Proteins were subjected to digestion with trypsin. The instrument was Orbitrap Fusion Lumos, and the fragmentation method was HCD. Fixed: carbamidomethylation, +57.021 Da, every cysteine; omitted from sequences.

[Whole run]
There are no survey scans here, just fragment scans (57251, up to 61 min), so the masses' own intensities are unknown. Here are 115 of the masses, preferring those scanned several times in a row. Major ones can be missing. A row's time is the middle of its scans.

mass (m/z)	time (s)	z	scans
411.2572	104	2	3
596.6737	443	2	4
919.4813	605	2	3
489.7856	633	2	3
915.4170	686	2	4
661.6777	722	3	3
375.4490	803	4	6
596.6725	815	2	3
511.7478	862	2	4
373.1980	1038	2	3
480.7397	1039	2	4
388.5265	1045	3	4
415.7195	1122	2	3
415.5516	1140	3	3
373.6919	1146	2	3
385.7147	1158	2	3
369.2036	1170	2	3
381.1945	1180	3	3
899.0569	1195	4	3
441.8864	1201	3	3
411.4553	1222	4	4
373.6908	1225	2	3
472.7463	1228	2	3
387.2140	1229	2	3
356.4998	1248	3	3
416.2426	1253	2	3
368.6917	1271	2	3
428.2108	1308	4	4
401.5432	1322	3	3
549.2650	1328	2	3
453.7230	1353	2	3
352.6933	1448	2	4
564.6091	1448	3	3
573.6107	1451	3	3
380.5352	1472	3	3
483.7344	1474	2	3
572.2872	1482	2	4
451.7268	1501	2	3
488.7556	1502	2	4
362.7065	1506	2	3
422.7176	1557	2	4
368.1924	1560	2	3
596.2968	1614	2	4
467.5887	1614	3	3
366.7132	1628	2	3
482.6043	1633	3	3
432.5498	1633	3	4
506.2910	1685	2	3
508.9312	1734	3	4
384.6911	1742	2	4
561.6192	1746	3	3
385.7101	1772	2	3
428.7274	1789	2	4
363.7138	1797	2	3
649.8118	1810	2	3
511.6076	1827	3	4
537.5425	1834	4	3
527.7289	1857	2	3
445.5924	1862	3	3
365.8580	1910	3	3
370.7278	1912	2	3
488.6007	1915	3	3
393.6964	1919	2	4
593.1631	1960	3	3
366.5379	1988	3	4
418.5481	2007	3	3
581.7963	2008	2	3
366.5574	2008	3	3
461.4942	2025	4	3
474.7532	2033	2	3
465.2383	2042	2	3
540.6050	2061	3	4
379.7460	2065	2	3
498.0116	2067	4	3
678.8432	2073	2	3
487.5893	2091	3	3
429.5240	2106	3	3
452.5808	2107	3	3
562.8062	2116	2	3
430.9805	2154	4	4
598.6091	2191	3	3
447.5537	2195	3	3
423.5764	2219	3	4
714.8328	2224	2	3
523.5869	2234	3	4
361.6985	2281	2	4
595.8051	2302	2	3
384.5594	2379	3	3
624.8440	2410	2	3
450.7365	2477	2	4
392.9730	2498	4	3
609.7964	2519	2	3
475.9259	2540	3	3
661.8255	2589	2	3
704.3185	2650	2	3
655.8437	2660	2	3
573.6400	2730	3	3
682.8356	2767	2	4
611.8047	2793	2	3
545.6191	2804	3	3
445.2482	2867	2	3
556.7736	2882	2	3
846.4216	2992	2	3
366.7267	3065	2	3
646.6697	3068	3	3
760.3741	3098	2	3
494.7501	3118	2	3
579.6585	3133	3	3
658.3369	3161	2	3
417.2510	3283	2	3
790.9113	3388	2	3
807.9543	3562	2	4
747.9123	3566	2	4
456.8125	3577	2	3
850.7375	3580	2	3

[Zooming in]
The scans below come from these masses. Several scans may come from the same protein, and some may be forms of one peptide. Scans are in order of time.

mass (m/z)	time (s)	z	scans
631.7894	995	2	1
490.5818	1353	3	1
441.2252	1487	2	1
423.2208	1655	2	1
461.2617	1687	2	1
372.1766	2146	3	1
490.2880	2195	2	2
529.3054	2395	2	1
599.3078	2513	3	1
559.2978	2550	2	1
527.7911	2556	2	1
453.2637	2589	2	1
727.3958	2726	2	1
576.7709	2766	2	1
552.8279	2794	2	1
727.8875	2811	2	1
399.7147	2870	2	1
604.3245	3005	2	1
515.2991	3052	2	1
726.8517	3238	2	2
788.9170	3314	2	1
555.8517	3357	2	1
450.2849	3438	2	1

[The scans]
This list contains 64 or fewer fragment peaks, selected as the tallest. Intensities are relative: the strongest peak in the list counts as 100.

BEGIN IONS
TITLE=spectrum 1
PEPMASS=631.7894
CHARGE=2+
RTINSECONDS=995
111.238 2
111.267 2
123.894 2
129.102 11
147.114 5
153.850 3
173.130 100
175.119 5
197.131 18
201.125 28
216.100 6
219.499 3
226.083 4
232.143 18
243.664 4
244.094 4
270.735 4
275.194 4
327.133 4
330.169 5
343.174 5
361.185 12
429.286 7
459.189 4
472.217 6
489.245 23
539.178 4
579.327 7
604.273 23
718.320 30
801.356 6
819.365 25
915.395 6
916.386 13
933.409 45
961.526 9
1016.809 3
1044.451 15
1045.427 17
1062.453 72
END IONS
Top hit: SIENTNDQEGR - 99%
Peak labels: 173.130 a2, 175.119 y1, 201.125 b2, 216.100 int NT, 226.083 int EN-H2O, 232.143 y2, 244.094 int EN, 330.169 b3, 343.174 y3-H2O, 361.185 y3, 459.189 int ENTN, 472.217 y4-NH3, 489.245 y4, 604.273 y5, 718.320 y6, 801.356 y7-H2O, 819.365 y7, 915.395 y8-H2O, 916.386 y8-NH3, 933.409 y8, 1044.451 y9-H2O, 1045.427 y9-NH3, 1062.453 y9

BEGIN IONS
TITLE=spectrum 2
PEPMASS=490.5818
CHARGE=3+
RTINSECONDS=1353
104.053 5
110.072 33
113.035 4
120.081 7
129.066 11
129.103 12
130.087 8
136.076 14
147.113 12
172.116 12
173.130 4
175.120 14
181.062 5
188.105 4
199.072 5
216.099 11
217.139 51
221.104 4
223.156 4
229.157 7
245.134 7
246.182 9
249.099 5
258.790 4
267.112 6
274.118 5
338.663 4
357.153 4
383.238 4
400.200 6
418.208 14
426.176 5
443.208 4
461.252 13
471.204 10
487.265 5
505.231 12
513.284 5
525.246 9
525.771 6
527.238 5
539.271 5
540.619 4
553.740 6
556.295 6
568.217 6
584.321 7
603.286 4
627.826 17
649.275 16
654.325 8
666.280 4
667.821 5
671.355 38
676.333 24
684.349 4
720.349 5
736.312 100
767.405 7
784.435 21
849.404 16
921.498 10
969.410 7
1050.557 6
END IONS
Top hit: TNGFEHISSNHVK - 99%
Peak labels: 110.072 imm(H), 120.081 imm(F), 129.103 y1-H2O, 130.087 y1-NH3, 147.113 y1, 188.105 a2, 199.072 b2-NH3, 216.099 b2, 229.157 y2-NH3, 246.182 y2, 383.238 y3, 426.176 int SSNH, 461.252 y8++, 471.204 int GFEH, 525.771 y9++, 584.321 y5, 627.826 y11++, 654.325 y6-NH3, 671.355 y6, 676.333 y12-NH3++, 767.405 y7-NH3, 784.435 y7, 921.498 y8

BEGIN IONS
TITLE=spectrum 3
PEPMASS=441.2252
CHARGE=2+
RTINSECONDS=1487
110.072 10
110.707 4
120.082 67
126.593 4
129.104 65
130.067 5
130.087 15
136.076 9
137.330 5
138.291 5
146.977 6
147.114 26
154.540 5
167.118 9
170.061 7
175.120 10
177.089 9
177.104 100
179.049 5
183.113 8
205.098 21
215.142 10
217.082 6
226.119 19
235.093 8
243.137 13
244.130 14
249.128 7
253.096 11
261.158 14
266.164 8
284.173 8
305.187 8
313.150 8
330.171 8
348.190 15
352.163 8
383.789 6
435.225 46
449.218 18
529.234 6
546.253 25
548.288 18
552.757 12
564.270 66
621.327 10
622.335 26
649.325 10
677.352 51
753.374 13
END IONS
Top hit: GFIESSNK - 99%
Peak labels: 120.082 imm(F), 129.104 y1-H2O, 130.087 y1-NH3, 147.114 y1, 177.104 a2, 205.098 b2, 215.142 int IE-CO, 217.082 int ES, 243.137 int IE, 244.130 y2-NH3, 261.158 y2, 330.171 y6-H2O++, 348.190 y3, 435.225 y4, 546.253 y5-H2O, 564.270 y5, 677.352 y6

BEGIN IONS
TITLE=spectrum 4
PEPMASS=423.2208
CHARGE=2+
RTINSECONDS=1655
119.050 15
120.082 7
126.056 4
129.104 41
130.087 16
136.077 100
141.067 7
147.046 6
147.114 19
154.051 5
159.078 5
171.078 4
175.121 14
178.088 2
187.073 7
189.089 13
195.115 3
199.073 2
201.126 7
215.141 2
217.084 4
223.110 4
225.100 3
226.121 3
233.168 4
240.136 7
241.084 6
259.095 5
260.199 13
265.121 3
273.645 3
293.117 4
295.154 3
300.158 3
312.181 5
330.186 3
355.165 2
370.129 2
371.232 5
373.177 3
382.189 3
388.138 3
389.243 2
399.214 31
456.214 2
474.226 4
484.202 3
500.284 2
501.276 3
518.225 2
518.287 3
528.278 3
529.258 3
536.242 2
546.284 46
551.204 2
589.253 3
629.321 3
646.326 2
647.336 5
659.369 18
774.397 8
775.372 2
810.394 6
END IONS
Top hit: ADLFSHR - 99%
Peak labels: 120.082 imm(F), 159.078 a2, 175.121 y1, 187.073 b2, 273.645 y4++, 295.154 y2-NH3, 300.158 b3, 312.181 y2, 330.186 y5++, 382.189 y3-NH3, 399.214 y3, 528.278 y4-H2O, 529.258 y4-NH3, 546.284 y4, 659.369 y5, 774.397 y6

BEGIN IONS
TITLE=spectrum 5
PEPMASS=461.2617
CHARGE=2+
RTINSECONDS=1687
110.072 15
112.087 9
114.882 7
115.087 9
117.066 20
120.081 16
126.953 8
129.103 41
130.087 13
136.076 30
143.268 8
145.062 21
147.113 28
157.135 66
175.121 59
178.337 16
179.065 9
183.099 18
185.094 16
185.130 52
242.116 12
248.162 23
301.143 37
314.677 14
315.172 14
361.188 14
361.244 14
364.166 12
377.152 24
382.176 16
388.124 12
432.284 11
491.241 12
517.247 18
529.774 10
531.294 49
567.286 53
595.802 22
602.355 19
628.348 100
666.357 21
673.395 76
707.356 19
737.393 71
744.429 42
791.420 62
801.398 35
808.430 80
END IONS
Top hit: IAASM[Oxidation]ALTK - 99%
Peak labels: 129.103 y1-H2O, 130.087 y1-NH3, 147.113 y1, 157.135 a2, 185.130 b2, 248.162 y2, 361.244 y3, 377.152 int AASM[Oxidation], 432.284 y4, 602.355 y6-CH4SO, 666.357 y6, 673.395 y7-CH4SO, 737.393 y7, 744.429 y8-CH4SO, 808.430 y8

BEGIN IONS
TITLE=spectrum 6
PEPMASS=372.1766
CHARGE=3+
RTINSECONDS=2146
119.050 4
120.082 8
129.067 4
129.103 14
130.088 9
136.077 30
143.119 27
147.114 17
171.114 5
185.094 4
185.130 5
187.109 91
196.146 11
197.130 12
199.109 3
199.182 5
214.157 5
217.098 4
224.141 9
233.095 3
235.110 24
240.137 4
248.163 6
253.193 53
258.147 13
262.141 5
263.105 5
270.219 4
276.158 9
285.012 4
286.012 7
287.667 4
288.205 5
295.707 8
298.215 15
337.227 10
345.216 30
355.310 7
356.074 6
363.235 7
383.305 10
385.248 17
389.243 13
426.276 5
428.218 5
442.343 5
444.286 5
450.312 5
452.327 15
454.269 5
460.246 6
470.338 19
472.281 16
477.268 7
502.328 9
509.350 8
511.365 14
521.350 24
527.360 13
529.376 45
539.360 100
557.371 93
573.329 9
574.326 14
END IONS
Top hit: YDFDPSKDK - 95%
Peak labels: 120.082 imm(F), 129.103 y1-H2O, 130.088 y1-NH3, 136.077 imm(Y), 147.114 y1, 187.109 y3-NH3++, 262.141 y2, 287.667 y5++, 460.246 y4-NH3, 477.268 y4, 574.326 y5

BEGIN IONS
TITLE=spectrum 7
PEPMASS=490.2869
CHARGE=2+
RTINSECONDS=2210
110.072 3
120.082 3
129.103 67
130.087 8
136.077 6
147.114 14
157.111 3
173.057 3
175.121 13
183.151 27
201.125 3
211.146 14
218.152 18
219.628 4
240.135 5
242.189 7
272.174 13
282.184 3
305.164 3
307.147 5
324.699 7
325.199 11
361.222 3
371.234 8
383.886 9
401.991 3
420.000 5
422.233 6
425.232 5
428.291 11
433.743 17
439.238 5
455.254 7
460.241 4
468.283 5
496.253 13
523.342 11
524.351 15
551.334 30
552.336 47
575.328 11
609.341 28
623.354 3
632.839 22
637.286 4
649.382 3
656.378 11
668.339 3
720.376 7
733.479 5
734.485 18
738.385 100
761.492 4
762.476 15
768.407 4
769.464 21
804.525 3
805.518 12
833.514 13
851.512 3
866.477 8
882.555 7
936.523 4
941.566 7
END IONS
Top hit: LKELSSFR - 99%
Peak labels: 120.082 imm(F), 157.111 y1-H2O, 175.121 y1, 242.189 b2, 305.164 y2-NH3, 371.234 b3, 425.232 y7-NH3++, 433.743 y7++, 496.253 y4, 609.341 y5, 720.376 y6-H2O, 738.385 y6, 866.477 y7

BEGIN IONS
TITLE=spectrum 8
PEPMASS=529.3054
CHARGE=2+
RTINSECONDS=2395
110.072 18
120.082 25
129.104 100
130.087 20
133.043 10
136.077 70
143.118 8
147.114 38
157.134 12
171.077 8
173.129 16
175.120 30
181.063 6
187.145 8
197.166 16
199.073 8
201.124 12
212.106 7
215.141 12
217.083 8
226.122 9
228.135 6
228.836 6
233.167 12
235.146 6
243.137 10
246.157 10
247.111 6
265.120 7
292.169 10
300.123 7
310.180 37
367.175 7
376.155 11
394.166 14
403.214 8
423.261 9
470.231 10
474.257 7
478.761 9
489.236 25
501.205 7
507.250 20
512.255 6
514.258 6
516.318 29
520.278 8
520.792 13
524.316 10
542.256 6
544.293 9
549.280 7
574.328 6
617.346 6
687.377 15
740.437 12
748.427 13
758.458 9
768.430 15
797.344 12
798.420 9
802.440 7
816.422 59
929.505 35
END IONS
Top hit: KIEYTIYK - 99%
Peak labels: 129.104 y1-H2O, 130.087 y1-NH3, 136.077 imm(Y), 147.114 y1, 292.169 y2-H2O, 310.180 y2, 376.155 int EYT-H2O, 394.166 int EYT, 423.261 y3, 507.250 int IEYT, 520.792 precursor-NH3++, 524.316 y4, 617.346 b5-H2O, 687.377 y5, 748.427 b6, 798.420 y6-H2O, 816.422 y6, 929.505 y7

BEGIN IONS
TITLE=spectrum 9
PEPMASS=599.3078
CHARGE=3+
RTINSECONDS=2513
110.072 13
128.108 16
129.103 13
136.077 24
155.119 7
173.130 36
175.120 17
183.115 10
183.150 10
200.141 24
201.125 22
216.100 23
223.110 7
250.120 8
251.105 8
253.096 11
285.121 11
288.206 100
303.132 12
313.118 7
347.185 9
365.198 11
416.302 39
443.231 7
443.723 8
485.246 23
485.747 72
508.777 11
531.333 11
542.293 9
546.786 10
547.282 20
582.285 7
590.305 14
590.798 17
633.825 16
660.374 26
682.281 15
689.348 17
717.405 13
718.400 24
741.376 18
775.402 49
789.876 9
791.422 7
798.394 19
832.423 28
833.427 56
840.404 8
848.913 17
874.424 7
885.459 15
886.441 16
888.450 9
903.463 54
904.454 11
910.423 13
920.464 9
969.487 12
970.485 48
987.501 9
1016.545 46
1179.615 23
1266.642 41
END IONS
Top hit: VTNSQSYLQDEDLRK - 90%
Peak labels: 129.103 y1-H2O, 136.077 imm(Y), 173.130 a2, 183.115 b2-H2O, 200.141 y3-NH3++, 201.125 b2, 216.100 int TN, 223.110 int SY-CO, 251.105 int SY, 285.121 int TNS-H2O, 303.132 int TNS, 416.302 y3, 443.231 y7-H2O++, 443.723 y7-NH3++, 508.777 y8++, 531.333 y4, 590.305 y9++, 633.825 y10++, 660.374 y5, 689.348 y11-NH3++, 741.376 y12++, 775.402 y6, 789.876 y13-NH3++, 798.394 y13++, 840.404 y14-NH3++, 848.913 y14++, 885.459 y7-H2O, 886.441 y7-NH3, 903.463 y7, 1016.545 y8, 1179.615 y9, 1266.642 y10

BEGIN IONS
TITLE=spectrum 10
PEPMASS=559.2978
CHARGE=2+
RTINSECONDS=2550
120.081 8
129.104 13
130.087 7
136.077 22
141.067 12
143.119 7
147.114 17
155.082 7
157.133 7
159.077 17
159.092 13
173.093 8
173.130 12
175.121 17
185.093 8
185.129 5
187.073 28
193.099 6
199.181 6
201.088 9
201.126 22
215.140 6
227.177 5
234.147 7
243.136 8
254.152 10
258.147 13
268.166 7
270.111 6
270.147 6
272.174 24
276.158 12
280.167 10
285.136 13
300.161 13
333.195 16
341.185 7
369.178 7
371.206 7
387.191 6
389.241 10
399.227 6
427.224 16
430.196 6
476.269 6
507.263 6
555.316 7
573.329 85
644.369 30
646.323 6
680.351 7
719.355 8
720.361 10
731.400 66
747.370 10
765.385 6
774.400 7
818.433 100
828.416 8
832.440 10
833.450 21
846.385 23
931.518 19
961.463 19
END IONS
Top hit: ADLSSAPSIEK - 99%
Peak labels: 129.104 y1-H2O, 130.087 y1-NH3, 147.114 y1, 159.077 a2, 173.130 int LS-CO, 185.093 int PS, 187.073 b2, 201.126 int LS, 215.140 int IE-CO, 243.136 int IE, 258.147 y2-H2O, 276.158 y2, 300.161 b3, 369.178 b4-H2O, 387.191 b4, 389.241 y3, 427.224 int PSIE, 555.316 y5-H2O, 573.329 y5, 644.369 y6, 731.400 y7, 818.433 y8, 931.518 y9

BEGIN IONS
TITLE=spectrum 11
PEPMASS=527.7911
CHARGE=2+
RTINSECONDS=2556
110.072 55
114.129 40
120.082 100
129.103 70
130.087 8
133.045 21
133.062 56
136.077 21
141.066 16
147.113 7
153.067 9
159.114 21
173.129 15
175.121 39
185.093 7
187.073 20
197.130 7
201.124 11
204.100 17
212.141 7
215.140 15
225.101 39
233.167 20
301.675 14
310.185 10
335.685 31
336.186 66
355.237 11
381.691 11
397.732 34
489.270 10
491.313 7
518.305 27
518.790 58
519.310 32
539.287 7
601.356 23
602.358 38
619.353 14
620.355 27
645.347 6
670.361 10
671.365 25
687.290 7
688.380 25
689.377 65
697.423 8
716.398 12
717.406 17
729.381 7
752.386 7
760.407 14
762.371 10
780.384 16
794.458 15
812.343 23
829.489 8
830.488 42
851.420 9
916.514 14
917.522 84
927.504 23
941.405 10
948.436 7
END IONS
Top hit: HSIDIVVDR with an M+1 precursor - 75% / anything else - 25%
Peak labels: 110.072 imm(H), 175.121 y1, 225.101 b2, 310.185 a3, 716.398 y6, 717.406 y6 M+1, 829.489 y7, 830.488 y7 M+1, 916.514 y8, 917.522 y8 M+1

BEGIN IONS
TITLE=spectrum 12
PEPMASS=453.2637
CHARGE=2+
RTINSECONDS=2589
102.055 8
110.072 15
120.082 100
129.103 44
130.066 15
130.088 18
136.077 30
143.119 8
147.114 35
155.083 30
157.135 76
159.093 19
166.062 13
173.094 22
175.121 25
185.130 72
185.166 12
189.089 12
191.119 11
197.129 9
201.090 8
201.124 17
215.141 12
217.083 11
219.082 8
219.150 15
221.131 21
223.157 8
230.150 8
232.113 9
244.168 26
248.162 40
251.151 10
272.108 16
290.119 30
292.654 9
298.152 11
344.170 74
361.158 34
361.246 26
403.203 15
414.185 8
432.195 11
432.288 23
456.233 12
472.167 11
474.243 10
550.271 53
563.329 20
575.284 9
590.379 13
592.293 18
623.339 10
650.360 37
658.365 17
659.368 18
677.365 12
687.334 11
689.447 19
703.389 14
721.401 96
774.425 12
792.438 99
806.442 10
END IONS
Relative to scan 5, this peptide measures about 16.00 Da lighter. The peaks in common include that scan's b2, y1, y2, y3 and y4. Moved by the same mass: scan 5's y6 to 650.360, y7 to 721.401, y8 to 792.438.
Top hit: IAASMALTK - 99%
Peak labels: 129.103 y1-H2O, 130.088 y1-NH3, 147.114 y1, 157.135 a2, 185.130 b2, 197.129 int LT-H2O, 215.141 int LT, 219.082 int SM, 230.150 y2-H2O, 248.162 y2, 272.108 int ASM-H2O, 290.119 int ASM, 361.158 int AASM, 361.246 y3, 403.203 int SMAL, 432.288 y4, 456.233 b5-H2O, 474.243 b5, 563.329 y5, 650.360 y6, 658.365 b7, 703.389 y7-H2O, 721.401 y7, 774.425 y8-H2O, 792.438 y8

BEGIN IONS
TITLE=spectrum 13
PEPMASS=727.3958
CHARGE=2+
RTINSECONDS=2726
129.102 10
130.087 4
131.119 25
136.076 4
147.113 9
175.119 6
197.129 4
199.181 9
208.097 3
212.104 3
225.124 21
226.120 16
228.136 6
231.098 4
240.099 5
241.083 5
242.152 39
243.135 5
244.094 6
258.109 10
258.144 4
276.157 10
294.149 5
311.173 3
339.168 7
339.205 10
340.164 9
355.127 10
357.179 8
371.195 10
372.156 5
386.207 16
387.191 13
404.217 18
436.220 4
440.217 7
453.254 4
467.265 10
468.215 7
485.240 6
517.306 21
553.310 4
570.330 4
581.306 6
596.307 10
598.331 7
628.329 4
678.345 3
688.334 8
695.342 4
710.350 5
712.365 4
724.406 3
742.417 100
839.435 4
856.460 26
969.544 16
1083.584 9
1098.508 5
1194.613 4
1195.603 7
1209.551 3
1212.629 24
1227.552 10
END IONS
Top hit: LQENLNPQIQEK - 99%
Peak labels: 129.102 y1-H2O, 130.087 y1-NH3, 147.113 y1, 212.104 int NP, 225.124 b2-NH3, 226.120 int PQ, 228.136 int NL, 240.099 int QE-H2O, 242.152 b2, 244.094 int EN, 258.109 int QE, 258.144 y2-H2O, 276.157 y2, 339.168 int ENL-H2O, 339.205 int PQI, 340.164 int NPQ, 357.179 int ENL, 371.195 b3, 372.156 int QEN, 386.207 y3-H2O, 387.191 y3-NH3, 404.217 y3, 467.265 int PQIQ, 468.215 b4-NH3, 485.240 b4, 517.306 y4, 570.330 a5, 596.307 int PQIQE, 598.331 b5, 628.329 y5-NH3, 695.342 b6-NH3, 712.365 b6, 724.406 y6-H2O, 742.417 y6, 839.435 y7-NH3, 856.460 y7, 969.544 y8, 1083.584 y9, 1194.613 y10-H2O, 1195.603 y10-NH3, 1212.629 y10

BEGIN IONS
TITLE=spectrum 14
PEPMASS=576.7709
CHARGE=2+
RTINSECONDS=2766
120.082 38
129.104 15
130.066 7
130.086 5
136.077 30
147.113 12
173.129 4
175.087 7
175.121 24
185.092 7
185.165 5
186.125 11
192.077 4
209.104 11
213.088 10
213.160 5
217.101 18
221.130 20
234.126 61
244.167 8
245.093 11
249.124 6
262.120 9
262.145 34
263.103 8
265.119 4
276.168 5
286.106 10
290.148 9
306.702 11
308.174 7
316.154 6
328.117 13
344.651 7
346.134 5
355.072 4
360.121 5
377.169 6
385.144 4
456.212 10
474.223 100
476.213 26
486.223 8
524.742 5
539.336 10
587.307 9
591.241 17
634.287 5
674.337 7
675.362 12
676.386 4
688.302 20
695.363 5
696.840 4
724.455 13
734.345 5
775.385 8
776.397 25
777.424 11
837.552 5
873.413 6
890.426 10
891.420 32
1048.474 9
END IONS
Top hit: NFDTSIPDDK with an M+1 precursor - 99%
Peak labels: 120.082 imm(F), 129.104 y1-H2O, 130.086 y1-NH3, 147.113 y1, 234.126 a2, 245.093 b2-NH3, 262.120 b2, 328.117 int PDD, 360.121 b3-NH3, 377.169 y3, 456.212 y4-H2O, 474.223 y4, 587.307 y5, 674.337 y6, 775.385 y7, 890.426 y8

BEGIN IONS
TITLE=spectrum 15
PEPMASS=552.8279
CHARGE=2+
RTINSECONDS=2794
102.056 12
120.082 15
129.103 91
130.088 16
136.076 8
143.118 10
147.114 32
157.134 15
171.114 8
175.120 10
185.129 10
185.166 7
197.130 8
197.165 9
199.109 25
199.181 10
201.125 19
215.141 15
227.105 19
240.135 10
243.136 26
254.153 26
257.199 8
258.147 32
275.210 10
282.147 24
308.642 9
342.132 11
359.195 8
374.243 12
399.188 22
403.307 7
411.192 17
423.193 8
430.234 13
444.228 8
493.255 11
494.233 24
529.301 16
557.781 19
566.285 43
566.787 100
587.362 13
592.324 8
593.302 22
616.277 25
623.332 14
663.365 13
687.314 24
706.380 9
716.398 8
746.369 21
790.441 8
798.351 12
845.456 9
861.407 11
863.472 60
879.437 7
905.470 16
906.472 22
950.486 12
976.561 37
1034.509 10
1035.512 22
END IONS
Top hit: KLFENVNLK - 99%
Peak labels: 102.056 imm(E), 120.082 imm(F), 129.103 y1-H2O, 130.088 y1-NH3, 147.114 y1, 374.243 y3, 587.362 y5, 716.398 y6, 845.456 b7, 863.472 y7, 976.561 y8

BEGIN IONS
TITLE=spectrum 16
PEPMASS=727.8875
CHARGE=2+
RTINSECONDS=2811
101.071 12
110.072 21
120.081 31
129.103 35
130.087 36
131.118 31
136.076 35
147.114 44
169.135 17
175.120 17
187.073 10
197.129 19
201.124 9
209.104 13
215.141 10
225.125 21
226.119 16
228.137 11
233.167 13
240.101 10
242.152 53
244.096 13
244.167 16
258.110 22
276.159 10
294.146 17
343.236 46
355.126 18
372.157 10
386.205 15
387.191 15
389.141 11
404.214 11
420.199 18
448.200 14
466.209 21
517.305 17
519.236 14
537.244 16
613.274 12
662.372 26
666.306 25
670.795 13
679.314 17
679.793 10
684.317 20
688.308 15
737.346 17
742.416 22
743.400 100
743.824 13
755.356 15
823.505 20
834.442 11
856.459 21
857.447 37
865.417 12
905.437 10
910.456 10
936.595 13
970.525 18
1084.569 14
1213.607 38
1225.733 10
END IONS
Compared with scan 13, the neutral mass is about 0.98 Da heavier. The peaks in common include scan 13's b2, y1, y2, y3 and y4. Moved by the same mass: that scan's y6 to 743.400, y7 to 857.447, y8 to 970.525, y9 to 1084.569, y10 to 1213.607.
Top hit: LQENLNPQ[Deamidated]IQEK - 85% / LQENLN[Deamidated]PQIQEK - 15%
Localization is not certain.
Peak labels, assuming the first: 101.071 imm(Q), 129.103 y1-H2O, 130.087 y1-NH3, 147.114 y1, 225.125 b2-NH3, 242.152 b2, 276.159 y2, 372.157 int QEN, 386.205 y3-H2O, 387.191 y3-NH3, 404.214 y3, 517.305 y4, 743.400 y6, 857.447 y7, 970.525 y8, 1084.569 y9, 1213.607 y10

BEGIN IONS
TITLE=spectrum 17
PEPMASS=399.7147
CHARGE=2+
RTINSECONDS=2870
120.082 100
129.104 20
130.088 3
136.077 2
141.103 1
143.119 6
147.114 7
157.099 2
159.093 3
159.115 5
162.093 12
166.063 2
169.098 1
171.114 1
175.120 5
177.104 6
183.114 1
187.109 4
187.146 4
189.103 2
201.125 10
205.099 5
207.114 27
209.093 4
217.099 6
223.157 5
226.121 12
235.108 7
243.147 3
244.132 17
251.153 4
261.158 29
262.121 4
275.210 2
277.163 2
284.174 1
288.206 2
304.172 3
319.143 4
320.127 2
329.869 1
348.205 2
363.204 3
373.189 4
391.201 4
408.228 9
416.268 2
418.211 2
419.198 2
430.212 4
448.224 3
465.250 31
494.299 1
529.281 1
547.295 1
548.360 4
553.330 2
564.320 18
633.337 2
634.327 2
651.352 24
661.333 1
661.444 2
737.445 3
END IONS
Top hit: FSVGFNK - 99%
Peak labels: 120.082 imm(F), 129.104 y1-H2O, 130.088 y1-NH3, 147.114 y1, 157.099 int VG, 159.115 int SV-CO, 169.098 int SV-H2O, 177.104 int GF-CO, 187.109 int SV, 205.099 int GF, 207.114 a2, 217.099 b2-H2O, 235.108 b2, 243.147 y2-H2O, 244.132 y2-NH3, 261.158 y2, 262.121 int FN, 319.143 int GFN, 363.204 a4, 373.189 b4-H2O, 391.201 b4, 408.228 y3, 418.211 int VGFN, 448.224 y4-NH3, 465.250 y4, 547.295 y5-NH3, 564.320 y5, 633.337 y6-H2O, 634.327 y6-NH3, 651.352 y6

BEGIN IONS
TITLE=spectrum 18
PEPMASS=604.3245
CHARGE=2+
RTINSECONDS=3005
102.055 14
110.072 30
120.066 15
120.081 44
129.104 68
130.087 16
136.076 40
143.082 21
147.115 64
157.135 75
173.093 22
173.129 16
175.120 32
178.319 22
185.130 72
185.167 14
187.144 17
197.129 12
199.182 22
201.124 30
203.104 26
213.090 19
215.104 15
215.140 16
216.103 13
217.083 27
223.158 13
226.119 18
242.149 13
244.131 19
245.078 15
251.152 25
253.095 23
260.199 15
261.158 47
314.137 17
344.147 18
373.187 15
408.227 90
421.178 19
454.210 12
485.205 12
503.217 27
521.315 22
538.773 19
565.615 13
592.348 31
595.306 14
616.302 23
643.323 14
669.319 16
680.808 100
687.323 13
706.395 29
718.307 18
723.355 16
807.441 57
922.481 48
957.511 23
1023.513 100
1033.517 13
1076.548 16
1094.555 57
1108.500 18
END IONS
Top hit: IATDTNAIFNK - 99%
Peak labels: 120.081 imm(F), 129.104 y1-H2O, 130.087 y1-NH3, 147.115 y1, 157.135 a2, 173.093 int AT, 185.130 b2, 217.083 int TD, 244.131 y2-NH3, 261.158 y2, 408.227 y3, 521.315 y4, 538.773 y10-H2O++, 592.348 y5, 616.302 b6, 669.319 b7-H2O, 706.395 y6, 807.441 y7, 922.481 y8, 1023.513 y9, 1076.548 y10-H2O, 1094.555 y10

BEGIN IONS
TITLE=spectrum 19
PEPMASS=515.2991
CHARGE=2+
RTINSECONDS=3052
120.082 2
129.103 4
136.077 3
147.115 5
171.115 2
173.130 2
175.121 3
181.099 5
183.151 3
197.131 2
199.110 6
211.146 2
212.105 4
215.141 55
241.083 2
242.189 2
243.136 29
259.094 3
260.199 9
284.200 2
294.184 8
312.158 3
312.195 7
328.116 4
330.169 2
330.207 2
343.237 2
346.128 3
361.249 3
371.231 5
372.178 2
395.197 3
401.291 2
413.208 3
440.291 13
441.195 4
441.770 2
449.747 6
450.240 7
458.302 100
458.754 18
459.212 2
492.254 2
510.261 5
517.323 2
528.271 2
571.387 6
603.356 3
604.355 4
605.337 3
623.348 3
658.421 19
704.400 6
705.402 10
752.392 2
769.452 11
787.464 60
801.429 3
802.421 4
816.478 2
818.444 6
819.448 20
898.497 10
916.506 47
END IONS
Top hit: IEESIPTIK - 99%
Peak labels: 129.103 y1-H2O, 147.115 y1, 171.115 int PT-CO, 181.099 int PT-H2O, 183.151 int IP-CO, 199.110 int PT, 211.146 int IP, 215.141 a2, 241.083 int EE-H2O, 242.189 y2-H2O, 243.136 b2, 259.094 int EE, 260.199 y2, 294.184 int IPT-H2O, 312.158 int ESI-H2O, 312.195 int IPT, 328.116 int EES-H2O, 330.169 int ESI, 343.237 y3-H2O, 346.128 int EES, 361.249 y3, 372.178 b3, 440.291 y4-H2O, 449.747 y8-H2O++, 450.240 y8-NH3++, 458.302 y4, 458.754 y8++, 459.212 b4, 571.387 y5, 658.421 y6, 752.392 b7-H2O, 769.452 y7-H2O, 787.464 y7, 898.497 y8-H2O, 916.506 y8

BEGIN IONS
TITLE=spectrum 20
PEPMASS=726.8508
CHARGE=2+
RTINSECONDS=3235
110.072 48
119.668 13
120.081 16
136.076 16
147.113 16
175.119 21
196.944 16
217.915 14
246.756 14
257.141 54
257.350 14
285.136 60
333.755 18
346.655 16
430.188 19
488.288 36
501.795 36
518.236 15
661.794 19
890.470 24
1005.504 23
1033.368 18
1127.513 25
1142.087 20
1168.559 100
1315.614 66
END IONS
Top hit: HFYDSSLDVVDR - 99%
Peak labels: 110.072 imm(H), 120.081 imm(F), 136.076 imm(Y), 175.119 y1, 257.141 a2, 285.136 b2, 430.188 b3-H2O, 488.288 y4, 890.470 y8, 1005.504 y9, 1168.559 y10, 1315.614 y11

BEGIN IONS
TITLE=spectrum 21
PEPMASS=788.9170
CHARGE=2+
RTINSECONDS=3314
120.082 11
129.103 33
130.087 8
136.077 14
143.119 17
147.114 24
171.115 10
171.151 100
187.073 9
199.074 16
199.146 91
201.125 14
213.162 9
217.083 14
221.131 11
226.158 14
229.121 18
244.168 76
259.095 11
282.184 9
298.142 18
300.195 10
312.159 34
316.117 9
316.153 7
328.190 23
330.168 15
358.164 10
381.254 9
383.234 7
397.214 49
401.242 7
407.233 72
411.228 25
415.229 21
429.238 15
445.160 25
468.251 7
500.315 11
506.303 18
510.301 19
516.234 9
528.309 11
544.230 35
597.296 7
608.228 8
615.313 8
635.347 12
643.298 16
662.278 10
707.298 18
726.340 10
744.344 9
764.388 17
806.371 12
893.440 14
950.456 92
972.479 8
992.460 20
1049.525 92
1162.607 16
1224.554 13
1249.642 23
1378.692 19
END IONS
Top hit: VVESIVGEEEVYPK - 99%
Peak labels: 129.103 y1-H2O, 130.087 y1-NH3, 136.077 imm(Y), 147.114 y1, 171.151 a2, 187.073 int GE, 199.074 int ES-H2O, 199.146 b2, 201.125 int SI, 213.162 int IV, 217.083 int ES, 226.158 y2-H2O, 229.121 int VE, 244.168 y2, 259.095 int EE, 298.142 int VES-H2O, 300.195 a3, 312.159 int ESI-H2O, 316.117 int GEE, 316.153 int VES, 328.190 b3, 330.168 int ESI, 358.164 int EEV, 397.214 b4-H2O, 407.233 y3, 429.238 int VESI, 445.160 int GEEE, 500.315 a5, 506.303 y4, 510.301 b5-H2O, 528.309 b5, 635.347 y5, 764.388 y6, 893.440 y7, 950.456 y8, 1049.525 y9, 1162.607 y10, 1249.642 y11, 1378.692 y12

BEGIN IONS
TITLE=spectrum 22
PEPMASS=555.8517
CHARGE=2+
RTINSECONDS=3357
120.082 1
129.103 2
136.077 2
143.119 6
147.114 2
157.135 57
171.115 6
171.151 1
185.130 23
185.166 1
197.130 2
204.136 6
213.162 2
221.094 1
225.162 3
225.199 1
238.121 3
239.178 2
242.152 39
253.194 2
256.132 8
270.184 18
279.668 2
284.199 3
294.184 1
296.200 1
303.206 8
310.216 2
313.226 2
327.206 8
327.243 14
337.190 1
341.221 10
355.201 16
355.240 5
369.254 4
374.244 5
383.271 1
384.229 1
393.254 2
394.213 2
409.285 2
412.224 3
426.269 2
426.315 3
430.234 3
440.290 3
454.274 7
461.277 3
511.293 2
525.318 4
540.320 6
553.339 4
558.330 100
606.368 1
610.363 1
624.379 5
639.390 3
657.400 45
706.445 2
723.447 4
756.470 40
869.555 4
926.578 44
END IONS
Top hit: AIGLVVPSAVGK - 99%
Peak labels: 129.103 y1-H2O, 143.119 int IG-CO, 147.114 y1, 157.135 a2, 171.115 int IG, 185.130 b2, 185.166 int LV-CO, 197.130 int VP, 204.136 y2, 213.162 int LV, 238.121 int PSA-H2O, 242.152 b3, 256.132 int PSA, 270.184 int GLV, 279.668 y6++, 284.199 int IGL, 296.200 int VVP, 303.206 y3, 327.243 a4, 355.201 int VPSA, 355.240 b4, 369.254 int GLVV, 374.244 y4, 383.271 int IGLV, 409.285 int LVVP, 412.224 int PSAVG, 461.277 y5, 540.320 y6-H2O, 558.330 y6, 639.390 y7-H2O, 657.400 y7, 756.470 y8, 869.555 y9, 926.578 y10

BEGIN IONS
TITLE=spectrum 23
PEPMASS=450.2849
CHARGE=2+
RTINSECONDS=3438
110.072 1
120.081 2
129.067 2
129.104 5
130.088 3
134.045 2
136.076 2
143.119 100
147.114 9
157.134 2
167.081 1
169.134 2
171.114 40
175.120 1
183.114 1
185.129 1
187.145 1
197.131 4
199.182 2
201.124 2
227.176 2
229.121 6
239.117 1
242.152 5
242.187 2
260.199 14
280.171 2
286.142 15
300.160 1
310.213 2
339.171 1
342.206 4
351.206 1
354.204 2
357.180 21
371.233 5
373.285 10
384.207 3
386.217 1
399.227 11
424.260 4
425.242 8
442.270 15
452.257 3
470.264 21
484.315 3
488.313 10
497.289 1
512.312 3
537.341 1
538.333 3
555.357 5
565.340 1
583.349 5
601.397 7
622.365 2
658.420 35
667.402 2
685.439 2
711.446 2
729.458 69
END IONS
Top hit: GLAGLDLLK - 99%
Peak labels: 129.067 int AG, 129.104 y1-H2O, 130.088 y1-NH3, 143.119 a2, 147.114 y1, 157.134 int LA-CO, 171.114 b2, 185.129 int LA, 199.182 int LL-CO, 201.124 int LD-CO, 227.176 int LL, 229.121 int LD, 242.152 b3, 242.187 y2-H2O, 260.199 y2, 286.142 int GLD, 342.206 int LDL, 357.180 int AGLD, 373.285 y3, 399.227 int GLDL, 488.313 y4, 601.397 y5, 622.365 b7-H2O, 658.420 y6, 711.446 y7-H2O, 729.458 y7

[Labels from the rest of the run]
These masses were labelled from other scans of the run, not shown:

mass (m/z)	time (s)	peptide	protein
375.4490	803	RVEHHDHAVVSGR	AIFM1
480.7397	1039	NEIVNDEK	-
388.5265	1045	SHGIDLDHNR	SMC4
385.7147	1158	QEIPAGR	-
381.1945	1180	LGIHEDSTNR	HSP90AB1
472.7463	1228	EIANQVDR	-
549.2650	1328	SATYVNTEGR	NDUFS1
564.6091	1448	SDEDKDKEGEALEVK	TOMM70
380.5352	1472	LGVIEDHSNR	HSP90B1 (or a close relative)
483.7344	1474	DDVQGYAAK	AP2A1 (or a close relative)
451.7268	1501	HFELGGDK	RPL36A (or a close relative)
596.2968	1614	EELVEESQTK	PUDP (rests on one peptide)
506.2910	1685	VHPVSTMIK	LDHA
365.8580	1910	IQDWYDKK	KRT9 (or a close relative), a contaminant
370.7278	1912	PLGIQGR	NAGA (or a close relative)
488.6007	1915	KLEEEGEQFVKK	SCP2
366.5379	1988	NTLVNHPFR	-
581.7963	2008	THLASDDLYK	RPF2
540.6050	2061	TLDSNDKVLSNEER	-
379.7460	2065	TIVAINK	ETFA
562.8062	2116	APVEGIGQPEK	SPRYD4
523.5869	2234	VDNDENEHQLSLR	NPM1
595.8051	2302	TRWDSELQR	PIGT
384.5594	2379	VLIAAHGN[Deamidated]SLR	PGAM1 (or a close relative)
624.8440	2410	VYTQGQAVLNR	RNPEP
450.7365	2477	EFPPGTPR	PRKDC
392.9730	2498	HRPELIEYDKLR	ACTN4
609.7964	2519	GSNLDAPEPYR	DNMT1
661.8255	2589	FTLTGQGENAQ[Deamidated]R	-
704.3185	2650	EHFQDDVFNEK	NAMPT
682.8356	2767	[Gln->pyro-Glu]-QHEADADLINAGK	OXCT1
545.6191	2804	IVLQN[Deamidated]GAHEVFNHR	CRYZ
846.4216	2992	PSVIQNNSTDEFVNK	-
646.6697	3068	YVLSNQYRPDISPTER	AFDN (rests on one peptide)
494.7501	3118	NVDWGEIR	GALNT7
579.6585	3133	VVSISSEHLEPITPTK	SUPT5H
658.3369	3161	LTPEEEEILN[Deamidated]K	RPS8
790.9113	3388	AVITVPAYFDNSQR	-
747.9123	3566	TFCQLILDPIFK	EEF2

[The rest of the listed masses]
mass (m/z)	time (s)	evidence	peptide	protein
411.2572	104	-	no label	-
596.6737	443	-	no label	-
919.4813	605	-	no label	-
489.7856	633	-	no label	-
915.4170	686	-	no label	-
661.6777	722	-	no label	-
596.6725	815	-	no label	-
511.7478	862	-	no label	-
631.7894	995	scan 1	SIENTNDQEGR	-
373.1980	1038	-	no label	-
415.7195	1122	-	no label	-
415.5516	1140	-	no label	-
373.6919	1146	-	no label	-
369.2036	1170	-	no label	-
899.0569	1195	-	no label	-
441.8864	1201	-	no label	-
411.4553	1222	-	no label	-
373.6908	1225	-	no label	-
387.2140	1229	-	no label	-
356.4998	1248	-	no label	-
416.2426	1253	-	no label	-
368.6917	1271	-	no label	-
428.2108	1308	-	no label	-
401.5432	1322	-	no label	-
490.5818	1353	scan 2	TNGFEHISSNHVK	-
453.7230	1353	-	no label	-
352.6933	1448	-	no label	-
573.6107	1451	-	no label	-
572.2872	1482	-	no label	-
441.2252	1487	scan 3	GFIESSNK	-
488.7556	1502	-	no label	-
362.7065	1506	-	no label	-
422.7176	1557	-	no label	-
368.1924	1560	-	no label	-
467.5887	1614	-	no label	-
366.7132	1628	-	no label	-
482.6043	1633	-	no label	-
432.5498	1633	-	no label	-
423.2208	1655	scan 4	ADLFSHR	-
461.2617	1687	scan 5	IAASM[Oxidation]ALTK	-
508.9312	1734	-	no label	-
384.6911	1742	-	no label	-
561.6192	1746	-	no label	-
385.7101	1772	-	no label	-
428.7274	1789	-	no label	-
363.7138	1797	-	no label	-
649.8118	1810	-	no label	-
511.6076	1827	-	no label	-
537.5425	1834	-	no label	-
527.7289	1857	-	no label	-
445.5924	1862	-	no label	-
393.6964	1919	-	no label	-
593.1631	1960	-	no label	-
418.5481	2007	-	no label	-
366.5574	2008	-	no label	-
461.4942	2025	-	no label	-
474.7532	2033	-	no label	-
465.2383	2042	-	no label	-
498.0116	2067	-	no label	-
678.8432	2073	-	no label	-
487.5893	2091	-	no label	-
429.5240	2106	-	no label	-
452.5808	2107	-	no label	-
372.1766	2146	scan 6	YDFDPSKDK	-
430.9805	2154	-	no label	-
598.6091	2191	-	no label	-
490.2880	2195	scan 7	LKELSSFR	-
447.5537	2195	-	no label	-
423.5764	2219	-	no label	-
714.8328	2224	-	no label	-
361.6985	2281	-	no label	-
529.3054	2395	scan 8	KIEYTIYK	-
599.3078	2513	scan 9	VTNSQSYLQDEDLRK	-
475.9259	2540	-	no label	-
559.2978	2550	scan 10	ADLSSAPSIEK	-
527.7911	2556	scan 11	HSIDIVVDR with an M+1 precursor (uncertain)	-
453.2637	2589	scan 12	IAASMALTK	-
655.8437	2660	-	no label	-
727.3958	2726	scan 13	LQENLNPQIQEK	-
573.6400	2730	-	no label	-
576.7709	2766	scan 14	NFDTSIPDDK with an M+1 precursor	-
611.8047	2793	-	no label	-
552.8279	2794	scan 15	KLFENVNLK	-
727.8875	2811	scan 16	LQENLNPQ[Deamidated]IQEK (site uncertain)	-
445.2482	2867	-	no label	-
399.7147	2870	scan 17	FSVGFNK	-
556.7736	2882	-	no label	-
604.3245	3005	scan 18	IATDTNAIFNK	-
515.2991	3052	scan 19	IEESIPTIK	-
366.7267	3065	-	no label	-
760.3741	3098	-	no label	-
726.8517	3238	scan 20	HFYDSSLDVVDR	-
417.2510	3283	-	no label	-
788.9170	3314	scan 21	VVESIVGEEEVYPK	-
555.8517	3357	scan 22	AIGLVVPSAVGK	-
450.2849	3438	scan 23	GLAGLDLLK	-
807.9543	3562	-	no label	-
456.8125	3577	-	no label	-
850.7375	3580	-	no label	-